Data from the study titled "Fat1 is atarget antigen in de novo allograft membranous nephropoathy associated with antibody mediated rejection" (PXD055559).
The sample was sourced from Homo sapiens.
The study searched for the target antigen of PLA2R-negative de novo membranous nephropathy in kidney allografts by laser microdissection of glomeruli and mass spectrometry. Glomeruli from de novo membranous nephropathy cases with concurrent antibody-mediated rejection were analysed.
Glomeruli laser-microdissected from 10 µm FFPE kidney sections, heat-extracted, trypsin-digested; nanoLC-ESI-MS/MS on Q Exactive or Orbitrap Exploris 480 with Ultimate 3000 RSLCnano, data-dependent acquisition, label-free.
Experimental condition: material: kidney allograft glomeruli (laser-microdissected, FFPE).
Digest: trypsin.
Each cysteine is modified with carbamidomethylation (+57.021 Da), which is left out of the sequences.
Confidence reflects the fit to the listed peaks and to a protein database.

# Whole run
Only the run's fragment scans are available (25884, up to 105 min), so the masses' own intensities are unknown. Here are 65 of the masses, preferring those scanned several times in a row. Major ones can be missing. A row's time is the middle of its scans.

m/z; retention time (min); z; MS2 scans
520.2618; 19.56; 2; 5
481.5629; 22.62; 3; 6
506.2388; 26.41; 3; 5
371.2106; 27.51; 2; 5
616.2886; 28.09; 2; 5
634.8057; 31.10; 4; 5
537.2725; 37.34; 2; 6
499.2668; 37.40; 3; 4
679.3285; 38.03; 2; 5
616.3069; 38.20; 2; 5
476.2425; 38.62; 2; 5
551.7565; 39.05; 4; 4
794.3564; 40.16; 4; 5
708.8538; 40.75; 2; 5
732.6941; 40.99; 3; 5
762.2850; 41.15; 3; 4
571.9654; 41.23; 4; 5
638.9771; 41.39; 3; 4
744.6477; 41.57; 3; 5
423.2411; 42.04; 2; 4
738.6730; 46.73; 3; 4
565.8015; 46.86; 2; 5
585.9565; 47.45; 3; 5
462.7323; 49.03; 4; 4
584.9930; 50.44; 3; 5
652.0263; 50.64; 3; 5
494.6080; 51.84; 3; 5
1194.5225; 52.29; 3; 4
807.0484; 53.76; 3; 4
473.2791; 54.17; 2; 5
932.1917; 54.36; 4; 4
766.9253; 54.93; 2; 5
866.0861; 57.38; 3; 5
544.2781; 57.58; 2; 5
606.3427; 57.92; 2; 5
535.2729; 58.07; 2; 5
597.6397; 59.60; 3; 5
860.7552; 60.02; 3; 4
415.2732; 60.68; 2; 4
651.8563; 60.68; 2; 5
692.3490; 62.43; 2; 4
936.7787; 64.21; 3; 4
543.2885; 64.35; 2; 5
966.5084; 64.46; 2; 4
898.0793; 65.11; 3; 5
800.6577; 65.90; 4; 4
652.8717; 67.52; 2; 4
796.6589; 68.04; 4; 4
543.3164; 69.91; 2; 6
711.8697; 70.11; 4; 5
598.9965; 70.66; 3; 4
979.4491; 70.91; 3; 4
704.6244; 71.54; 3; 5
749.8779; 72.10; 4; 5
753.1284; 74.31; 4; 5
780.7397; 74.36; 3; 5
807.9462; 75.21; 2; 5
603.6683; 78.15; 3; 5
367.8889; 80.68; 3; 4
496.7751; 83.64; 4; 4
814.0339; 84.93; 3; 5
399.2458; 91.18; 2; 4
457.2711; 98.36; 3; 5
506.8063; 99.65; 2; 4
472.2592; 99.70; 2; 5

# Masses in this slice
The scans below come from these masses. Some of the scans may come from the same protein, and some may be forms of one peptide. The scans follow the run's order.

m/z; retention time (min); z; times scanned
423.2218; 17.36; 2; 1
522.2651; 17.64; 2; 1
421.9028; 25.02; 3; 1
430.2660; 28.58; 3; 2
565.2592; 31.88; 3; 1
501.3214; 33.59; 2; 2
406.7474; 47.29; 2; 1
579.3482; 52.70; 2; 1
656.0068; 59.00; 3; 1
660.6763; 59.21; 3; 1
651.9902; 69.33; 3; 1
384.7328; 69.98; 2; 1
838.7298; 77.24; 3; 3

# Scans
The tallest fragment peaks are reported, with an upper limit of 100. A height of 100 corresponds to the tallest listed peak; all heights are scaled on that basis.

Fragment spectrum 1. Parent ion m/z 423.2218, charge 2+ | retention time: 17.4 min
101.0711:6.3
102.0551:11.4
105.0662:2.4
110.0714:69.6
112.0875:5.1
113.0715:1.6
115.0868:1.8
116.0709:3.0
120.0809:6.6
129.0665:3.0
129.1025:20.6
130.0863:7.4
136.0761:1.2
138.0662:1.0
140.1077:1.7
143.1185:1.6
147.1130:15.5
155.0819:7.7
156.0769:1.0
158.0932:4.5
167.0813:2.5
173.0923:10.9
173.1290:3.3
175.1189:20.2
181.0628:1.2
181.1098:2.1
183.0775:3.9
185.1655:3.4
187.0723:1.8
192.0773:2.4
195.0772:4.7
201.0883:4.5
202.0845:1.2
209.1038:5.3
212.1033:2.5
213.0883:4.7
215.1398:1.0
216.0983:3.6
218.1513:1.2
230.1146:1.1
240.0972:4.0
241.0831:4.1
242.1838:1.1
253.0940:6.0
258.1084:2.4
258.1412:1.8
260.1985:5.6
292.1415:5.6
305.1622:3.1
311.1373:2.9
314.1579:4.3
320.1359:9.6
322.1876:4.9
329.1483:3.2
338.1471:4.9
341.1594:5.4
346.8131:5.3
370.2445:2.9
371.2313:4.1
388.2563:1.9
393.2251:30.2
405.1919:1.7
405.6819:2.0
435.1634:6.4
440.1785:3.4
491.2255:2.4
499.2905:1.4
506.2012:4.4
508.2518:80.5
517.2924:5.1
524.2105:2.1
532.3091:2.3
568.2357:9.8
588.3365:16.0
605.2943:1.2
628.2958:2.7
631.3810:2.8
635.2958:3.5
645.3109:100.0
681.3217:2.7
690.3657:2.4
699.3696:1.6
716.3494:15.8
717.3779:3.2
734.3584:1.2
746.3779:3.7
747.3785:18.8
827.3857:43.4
Peptide candidates: {"QEAEQLK": 0.90}
Fragment matches:
mz,ion
147.1130,y1 +K
260.1985,y2 +L
388.2563,y3 +Q
517.2924,y4 +E
588.3365,y5 +A
717.3779,y6 +E
258.1084,b2 +QE
329.1483,b3 +A
129.1025,y1-H2O
130.0863,y1-NH3
370.2445,y3-H2O
371.2313,y3-NH3
499.2905,y4-H2O
699.3696,y6-H2O
240.0972,b2-H2O
241.0831,b2-NH3
311.1373,b3-H2O
440.1785,b4-H2O
568.2357,b5-H2O
681.3217,b6-H2O
101.0711,a1
230.1146,a2
102.0551,E immonium

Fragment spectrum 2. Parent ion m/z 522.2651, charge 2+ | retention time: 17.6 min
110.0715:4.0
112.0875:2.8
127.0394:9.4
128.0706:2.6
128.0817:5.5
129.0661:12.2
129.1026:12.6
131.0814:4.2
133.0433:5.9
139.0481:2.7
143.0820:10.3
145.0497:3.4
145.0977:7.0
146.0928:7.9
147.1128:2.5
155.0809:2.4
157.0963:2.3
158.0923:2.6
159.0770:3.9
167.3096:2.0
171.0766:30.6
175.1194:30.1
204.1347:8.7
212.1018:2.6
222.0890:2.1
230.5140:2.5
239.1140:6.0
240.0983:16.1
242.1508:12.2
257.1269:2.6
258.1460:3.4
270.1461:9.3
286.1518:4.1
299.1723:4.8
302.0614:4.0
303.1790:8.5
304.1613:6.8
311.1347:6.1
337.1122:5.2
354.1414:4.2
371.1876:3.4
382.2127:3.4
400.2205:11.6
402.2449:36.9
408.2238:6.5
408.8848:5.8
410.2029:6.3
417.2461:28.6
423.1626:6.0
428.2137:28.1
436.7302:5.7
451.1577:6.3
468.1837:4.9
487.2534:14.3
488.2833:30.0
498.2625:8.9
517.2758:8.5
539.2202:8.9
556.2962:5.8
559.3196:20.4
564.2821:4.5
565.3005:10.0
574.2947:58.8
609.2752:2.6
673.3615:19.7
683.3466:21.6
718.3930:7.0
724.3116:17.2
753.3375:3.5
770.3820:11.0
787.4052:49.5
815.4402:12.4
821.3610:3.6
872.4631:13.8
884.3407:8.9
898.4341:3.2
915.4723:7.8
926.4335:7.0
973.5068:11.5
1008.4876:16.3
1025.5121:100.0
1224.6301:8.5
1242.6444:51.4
Peptide candidates: {"QQNNAALER": 0.99}
From: Chloride intracellular channel protein 5 (CLIC5, Q9NZA1)
Fragment matches:
mz,ion
175.1194,y1 +R
304.1613,y2 +E
417.2461,y3 +L
488.2833,y4 +A
559.3196,y5 +A
673.3615,y6 +N
787.4052,y7 +N
915.4723,y8 +Q
257.1269,b2 +QQ
158.0923,y1-NH3
286.1518,y2-H2O
400.2205,y3-NH3
770.3820,y7-NH3
898.4341,y8-NH3
239.1140,b2-H2O
240.0983,b2-NH3
354.1414,b3-NH3
468.1837,b4-NH3
539.2202,b5-NH3
609.2752,b6-H2O
112.0875,R-NH3 immonium

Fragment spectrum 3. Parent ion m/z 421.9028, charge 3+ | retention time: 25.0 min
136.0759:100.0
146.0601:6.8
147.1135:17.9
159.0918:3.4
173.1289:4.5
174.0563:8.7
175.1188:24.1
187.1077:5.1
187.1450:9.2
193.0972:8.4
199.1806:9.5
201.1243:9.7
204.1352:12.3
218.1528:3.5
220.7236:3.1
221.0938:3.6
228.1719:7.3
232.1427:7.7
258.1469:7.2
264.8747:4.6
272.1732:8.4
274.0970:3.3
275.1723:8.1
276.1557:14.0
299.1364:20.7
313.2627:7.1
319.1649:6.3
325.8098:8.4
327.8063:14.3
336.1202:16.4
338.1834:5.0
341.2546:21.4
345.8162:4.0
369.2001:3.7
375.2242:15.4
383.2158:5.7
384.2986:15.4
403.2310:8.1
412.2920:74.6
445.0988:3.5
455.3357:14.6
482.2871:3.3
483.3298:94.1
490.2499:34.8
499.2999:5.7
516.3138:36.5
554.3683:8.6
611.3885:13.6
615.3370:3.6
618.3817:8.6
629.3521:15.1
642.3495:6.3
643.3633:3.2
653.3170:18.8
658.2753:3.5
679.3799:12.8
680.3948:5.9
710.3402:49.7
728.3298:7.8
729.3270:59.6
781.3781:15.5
Peptide candidates: {"K[Dimethyl]ALAAAGYDVEK": 0.85, "something else": 0.15}
From: Histone H1.4 (H1-4, P10412) (or a close relative)
Fragment matches:
mz,ion
147.1135,y1 +K
276.1557,y2 +E
375.2242,y3 +V
490.2499,y4 +D
653.3170,y5 +Y
710.3402,y6 +G
781.3781,y7 +A
228.1719,b2 +K[Dimethyl]A
341.2546,b3 +L
412.2920,b4 +A
483.3298,b5 +A
554.3683,b6 +A
611.3885,b7 +G
258.1469,y2-H2O
313.2627,a3
384.2986,a4
455.3357,a5
193.0972,int(GY-CO)
221.0938,int(GY)
336.1202,int(GYD)
136.0759,Y immonium

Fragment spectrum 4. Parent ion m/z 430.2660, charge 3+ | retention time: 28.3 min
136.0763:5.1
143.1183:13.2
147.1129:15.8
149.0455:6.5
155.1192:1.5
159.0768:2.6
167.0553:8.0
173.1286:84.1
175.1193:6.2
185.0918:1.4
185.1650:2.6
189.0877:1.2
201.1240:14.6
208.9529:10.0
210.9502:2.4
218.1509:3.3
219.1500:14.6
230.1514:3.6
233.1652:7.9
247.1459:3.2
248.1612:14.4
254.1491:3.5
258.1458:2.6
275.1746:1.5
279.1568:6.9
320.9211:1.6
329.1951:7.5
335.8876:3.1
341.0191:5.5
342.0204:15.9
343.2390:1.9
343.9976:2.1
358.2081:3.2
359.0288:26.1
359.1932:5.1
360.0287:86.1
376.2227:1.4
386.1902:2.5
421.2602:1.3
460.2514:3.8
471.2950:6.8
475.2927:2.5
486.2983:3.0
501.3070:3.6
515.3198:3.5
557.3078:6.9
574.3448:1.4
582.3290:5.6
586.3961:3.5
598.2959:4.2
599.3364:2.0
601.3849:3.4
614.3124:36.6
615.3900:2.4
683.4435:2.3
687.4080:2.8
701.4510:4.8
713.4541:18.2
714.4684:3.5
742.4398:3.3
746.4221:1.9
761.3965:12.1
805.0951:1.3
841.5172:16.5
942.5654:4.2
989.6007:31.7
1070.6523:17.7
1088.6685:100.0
Peptide candidates: {"SLVSK[Dimethyl]GTLVQTK": 0.55, "something else": 0.45}
From: Histone H1.4 (H1-4, P10412) (or a close relative), if the peptide is right
Fragment matches:
mz,ion
147.1129,y1 +K
248.1612,y2 +T
376.2227,y3 +Q
475.2927,y4 +V
989.6007,y9
1088.6685,y10 +V
601.3849,y11(2+) +L
201.1240,b2 +SL
230.1514,y2-H2O
358.2081,y3-H2O
359.1932,y3-NH3
486.2983,y9-H2O(2+)
1070.6523,y10-H2O
173.1286,a2
159.0768,int(GT)

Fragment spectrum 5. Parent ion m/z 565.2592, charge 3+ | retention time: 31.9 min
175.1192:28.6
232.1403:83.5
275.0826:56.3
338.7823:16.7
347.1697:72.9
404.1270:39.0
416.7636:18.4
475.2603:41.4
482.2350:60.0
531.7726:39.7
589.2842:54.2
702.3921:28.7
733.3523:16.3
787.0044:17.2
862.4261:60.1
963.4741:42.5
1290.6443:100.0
Peptide candidates: {"NCELDVTCNIKN[Deamidated]GR": 0.99}
From: Coagulation factor IX (F9, P00740)
Fragment matches:
mz,ion
175.1192,y1 +R
232.1403,y2 +G
347.1697,y3 +N[Deamidated]
475.2603,y4 +K
702.3921,y6 +NI
862.4261,y7 +C
963.4741,y8 +T
482.2350,y8(2+)
531.7726,y9(2+) +V
589.2842,y10(2+) +D
1290.6443,y11 +L
275.0826,b2 +NC
404.1270,b3 +E

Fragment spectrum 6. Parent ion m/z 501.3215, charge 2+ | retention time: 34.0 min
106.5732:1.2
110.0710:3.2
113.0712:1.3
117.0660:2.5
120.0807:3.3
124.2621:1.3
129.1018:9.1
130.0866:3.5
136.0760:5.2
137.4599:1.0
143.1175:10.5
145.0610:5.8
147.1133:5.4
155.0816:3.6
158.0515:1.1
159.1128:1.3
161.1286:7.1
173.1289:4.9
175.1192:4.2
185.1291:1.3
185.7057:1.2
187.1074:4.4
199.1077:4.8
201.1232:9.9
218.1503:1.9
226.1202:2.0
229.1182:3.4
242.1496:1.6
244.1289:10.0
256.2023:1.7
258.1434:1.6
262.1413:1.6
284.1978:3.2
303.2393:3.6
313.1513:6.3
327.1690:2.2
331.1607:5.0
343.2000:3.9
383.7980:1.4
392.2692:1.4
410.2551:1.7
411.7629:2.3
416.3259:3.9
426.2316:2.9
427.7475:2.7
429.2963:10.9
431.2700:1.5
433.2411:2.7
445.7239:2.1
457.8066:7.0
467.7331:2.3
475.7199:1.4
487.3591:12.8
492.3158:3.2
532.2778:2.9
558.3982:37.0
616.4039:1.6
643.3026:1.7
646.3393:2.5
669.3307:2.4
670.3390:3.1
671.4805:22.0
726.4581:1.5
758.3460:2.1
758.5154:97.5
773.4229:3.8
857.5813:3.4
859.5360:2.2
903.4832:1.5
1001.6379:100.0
Peptide candidates: {"SGVSLAALK[Dimethyl]K": 0.90}
From: Histone H1.4 (H1-4, P10412) (or a close relative)
Fragment matches:
mz,ion
147.1133,y1 +K
303.2393,y2 +K[Dimethyl]
416.3259,y3 +L
487.3591,y4 +A
558.3982,y5 +A
671.4805,y6 +L
758.5154,y7 +S
857.5813,y8 +V
429.2963,y8(2+)
457.8066,y9(2+) +G
145.0610,b2 +SG
244.1289,b3 +V
331.1607,b4 +S
129.1018,y1-H2O
130.0866,y1-NH3
226.1202,b3-H2O
313.1513,b4-H2O
426.2316,b5-H2O
117.0660,a2
492.3158,parent-H2O(2+)
1001.6379,parent
159.1128,int(VS-CO)
173.1289,int(SL-CO)
185.1291,int(LA)
187.1074,int(VS)
201.1232,int(SL)
343.2000,int(SLAA)

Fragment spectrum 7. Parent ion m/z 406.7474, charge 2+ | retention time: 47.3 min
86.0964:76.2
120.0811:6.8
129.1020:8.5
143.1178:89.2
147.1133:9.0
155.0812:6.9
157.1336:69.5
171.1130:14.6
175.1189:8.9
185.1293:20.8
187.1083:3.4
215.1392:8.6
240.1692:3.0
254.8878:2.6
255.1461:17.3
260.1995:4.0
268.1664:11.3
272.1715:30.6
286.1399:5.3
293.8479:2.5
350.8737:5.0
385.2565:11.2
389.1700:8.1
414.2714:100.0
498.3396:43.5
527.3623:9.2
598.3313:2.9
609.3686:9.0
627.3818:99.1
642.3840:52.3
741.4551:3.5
Peptide candidates: {"AVDIPGLK": 0.99}
From: Tenascin (TNC, P24821)
Fragment matches:
mz,ion
147.1133,y1 +K
260.1995,y2 +L
414.2714,y4 +PG
527.3623,y5 +I
642.3840,y6 +D
741.4551,y7 +V
171.1130,b2 +AV
286.1399,b3 +D
129.1020,y1-H2O
143.1178,a2
155.0812,int(PG)
268.1664,int(IPG)
86.0964,L/I immonium

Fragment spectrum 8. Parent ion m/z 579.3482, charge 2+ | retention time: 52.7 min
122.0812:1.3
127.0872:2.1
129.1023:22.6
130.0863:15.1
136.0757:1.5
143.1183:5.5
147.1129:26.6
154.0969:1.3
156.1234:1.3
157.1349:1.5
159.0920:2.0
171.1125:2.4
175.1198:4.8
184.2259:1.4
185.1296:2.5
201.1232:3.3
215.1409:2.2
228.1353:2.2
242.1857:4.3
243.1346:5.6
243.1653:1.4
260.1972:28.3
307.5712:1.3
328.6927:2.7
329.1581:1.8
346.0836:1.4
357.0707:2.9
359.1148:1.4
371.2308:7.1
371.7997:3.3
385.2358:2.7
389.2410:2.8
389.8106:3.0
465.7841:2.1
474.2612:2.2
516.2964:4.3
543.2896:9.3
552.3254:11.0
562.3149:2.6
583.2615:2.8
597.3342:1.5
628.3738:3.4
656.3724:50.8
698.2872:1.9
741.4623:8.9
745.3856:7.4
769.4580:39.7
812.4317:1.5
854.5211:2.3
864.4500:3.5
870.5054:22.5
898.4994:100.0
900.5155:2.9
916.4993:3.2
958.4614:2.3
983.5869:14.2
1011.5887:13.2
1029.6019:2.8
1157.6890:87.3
Peptide candidates: {"LKELREQ[Deamidated]LK": 0.75, "EILKERELK": 0.15, "LKERLEQ[Deamidated]LK": 0.05}
From: 26S proteasome regulatory subunit 10B (PSMC6, P62333), if the peptide is right
Fragment matches under the best match:
mz,ion
147.1129,y1 +K
260.1972,y2 +L
389.2410,y3 +Q[Deamidated]
916.4993,y7
242.1857,b2 +LK
371.2308,b3 +E
769.4580,b6 +LRE
385.2358,b6(2+)
898.4994,b7 +Q[Deamidated]
1011.5887,b8 +L
129.1023,y1-H2O
130.0863,y1-NH3
656.3724,y5-H2O
328.6927,y5-H2O(2+)
741.4623,a6
870.5054,a7
983.5869,a8
1157.6890,parent
215.1409,int(EL-CO)
243.1346,int(EL)

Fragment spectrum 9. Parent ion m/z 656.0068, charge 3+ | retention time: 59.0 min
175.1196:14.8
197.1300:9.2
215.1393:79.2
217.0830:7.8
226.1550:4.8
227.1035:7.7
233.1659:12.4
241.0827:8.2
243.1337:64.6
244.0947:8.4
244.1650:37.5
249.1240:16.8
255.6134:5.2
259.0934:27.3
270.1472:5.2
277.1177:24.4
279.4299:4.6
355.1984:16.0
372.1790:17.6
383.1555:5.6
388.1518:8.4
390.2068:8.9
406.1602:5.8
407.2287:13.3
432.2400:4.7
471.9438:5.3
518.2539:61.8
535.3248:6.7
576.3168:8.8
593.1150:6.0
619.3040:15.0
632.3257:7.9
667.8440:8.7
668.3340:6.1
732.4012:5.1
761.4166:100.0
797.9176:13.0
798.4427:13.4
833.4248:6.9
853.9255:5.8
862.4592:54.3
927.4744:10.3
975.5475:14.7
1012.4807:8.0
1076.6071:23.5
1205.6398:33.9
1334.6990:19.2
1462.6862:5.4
Peptide candidates: {"IEEFLEETLTPEKYPK": 0.99}
From: Chloride intracellular channel protein 5 (CLIC5, Q9NZA1)
Fragment matches:
mz,ion
244.1650,y2 +PK
407.2287,y3 +Y
535.3248,y4 +K
761.4166,y6 +PE
862.4592,y7 +T
975.5475,y8 +L
1076.6071,y9 +T
1205.6398,y10 +E
1334.6990,y11 +E
667.8440,y11(2+)
797.9176,y13(2+) +FL
243.1337,b2 +IE
372.1790,b3 +E
632.3257,b5 +FL
226.1550,y2-H2O
390.2068,y3-NH3
853.9255,y14-NH3(2+)
215.1393,a2
227.1035,int(PE)
241.0827,int(EE-H2O)
249.1240,int(EF-CO)
259.0934,int(EE)
277.1177,int(EF)
355.1984,int(PEK)
388.1518,int(EEF-H2O)
406.1602,int(EEF)

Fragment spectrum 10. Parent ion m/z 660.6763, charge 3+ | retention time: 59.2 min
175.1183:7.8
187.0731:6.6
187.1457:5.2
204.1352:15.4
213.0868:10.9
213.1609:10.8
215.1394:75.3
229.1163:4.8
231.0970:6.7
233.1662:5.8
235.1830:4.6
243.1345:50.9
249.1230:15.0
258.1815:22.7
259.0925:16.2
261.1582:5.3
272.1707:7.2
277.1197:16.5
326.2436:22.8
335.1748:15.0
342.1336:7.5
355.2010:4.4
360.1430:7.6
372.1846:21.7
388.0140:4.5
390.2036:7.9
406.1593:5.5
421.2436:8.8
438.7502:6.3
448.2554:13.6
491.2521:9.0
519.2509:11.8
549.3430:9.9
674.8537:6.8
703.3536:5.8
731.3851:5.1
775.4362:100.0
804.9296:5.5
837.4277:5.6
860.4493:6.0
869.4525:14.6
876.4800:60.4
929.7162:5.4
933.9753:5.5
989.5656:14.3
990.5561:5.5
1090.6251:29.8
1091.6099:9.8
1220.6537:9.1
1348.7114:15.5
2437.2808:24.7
Peptide candidates: no confident match

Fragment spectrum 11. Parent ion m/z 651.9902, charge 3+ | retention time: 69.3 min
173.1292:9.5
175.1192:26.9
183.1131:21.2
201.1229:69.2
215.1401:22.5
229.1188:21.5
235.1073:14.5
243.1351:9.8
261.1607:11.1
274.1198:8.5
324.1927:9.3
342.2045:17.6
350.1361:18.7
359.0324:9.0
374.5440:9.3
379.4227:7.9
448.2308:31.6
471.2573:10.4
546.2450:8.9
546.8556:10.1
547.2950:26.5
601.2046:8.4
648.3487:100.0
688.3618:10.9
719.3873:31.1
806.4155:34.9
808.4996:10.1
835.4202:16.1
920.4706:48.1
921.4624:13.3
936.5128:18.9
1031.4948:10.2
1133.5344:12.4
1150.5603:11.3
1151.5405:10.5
Peptide candidates: {"EVIFSDITENSATVSWR": 0.99}
From: Tenascin (TNC, P24821)
Fragment matches:
mz,ion
175.1192,y1 +R
448.2308,y3 +SW
547.2950,y4 +V
648.3487,y5 +T
719.3873,y6 +A
806.4155,y7 +S
920.4706,y8 +N
1150.5603,y10 +TE
229.1188,b2 +EV
342.2045,b3 +I
1031.4948,y9-H2O
1133.5344,y10-NH3
324.1927,b3-H2O
471.2573,b4-H2O
201.1229,a2
215.1401,int(IT)
235.1073,int(FS)
261.1607,int(IF)
274.1198,int(SW)
350.1361,int(FSD)

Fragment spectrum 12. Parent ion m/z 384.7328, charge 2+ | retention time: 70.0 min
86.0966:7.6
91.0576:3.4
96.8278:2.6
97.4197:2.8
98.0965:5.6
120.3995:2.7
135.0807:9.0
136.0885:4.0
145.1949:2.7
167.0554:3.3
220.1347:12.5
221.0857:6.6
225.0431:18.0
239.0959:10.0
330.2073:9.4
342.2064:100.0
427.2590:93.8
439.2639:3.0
Peptide candidates: no peptide assigned

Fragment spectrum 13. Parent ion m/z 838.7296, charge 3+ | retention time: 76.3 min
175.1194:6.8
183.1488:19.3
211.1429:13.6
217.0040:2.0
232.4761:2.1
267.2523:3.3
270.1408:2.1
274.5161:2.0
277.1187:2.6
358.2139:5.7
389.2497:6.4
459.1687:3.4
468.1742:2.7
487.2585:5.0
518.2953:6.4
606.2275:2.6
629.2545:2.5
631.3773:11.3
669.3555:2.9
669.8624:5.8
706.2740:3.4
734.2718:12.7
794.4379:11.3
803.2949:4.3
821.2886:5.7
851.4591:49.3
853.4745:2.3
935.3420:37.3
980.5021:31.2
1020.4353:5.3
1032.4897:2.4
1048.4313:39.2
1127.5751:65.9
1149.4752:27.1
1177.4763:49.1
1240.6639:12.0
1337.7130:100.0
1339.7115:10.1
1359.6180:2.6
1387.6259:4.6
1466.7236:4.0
Peptide candidates: {"RQCCESNLEPLFEGYIETLR": 0.99}
Fragment matches:
mz,ion
175.1194,y1 +R
389.2497,y3 +TL
518.2953,y4 +E
631.3773,y5 +I
794.4379,y6 +Y
851.4591,y7 +G
980.5021,y8 +E
1127.5751,y9 +F
1240.6639,y10 +L
1337.7130,y11 +P
669.3555,y11(2+)
1466.7236,y12 +E
734.2718,b5
821.2886,b6 +S
935.3420,b7 +N
468.1742,b7(2+)
1048.4313,b8 +L
1177.4763,b9 +E
1387.6259,b11 +PL
803.2949,b6-H2O
459.1687,b7-H2O(2+)
629.2545,b10-NH3(2+)
706.2740,a5
1020.4353,a8
1149.4752,a9
1359.6180,a11
183.1488,int(PL-CO)
211.1429,int(PL)
277.1187,int(FE)
358.2139,int(PLF)
487.2585,int(EPLF)

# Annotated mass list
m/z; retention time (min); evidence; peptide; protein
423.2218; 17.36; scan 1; QEAEQLK; -
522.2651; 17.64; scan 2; QQNNAALER; CLIC5
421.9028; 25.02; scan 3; K[Dimethyl]ALAAAGYDVEK; H1-4 (or a close relative)
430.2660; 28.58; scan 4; SLVSK[Dimethyl]GTLVQTK (uncertain); H1-4 (or a close relative), if the peptide is right
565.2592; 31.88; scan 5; NCELDVTCNIKN[Deamidated]GR; F9
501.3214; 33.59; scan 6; SGVSLAALK[Dimethyl]K; H1-4 (or a close relative)
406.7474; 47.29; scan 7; AVDIPGLK; TNC
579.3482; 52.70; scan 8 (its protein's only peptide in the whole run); LKELREQ[Deamidated]LK (uncertain); PSMC6, if the peptide is right (rests on one peptide)
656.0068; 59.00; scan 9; IEEFLEETLTPEKYPK; CLIC5
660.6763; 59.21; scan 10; no label; -
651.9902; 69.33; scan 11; EVIFSDITENSATVSWR; TNC
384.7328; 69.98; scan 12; no label; -
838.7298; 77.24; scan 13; RQCCESNLEPLFEGYIETLR; -

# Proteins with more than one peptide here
- Scans 2 and 9: 2 peptides of Chloride intracellular channel protein 5 (CLIC5, Q9NZA1). These scans cover residues 247-262 and 290-298 of its 410 residues.
- Scans 3 and 6: 2 peptides of Histone H1.4 (H1-4, P10412). These scans cover residues 55-75 of its 219 residues. Each could also come from a close relative. Scan 4 may belong here too.
- Scans 7 and 11: 2 peptides of Tenascin (TNC, P24821). These scans cover residues 1128-1135 and 1715-1731 of its 2201 residues.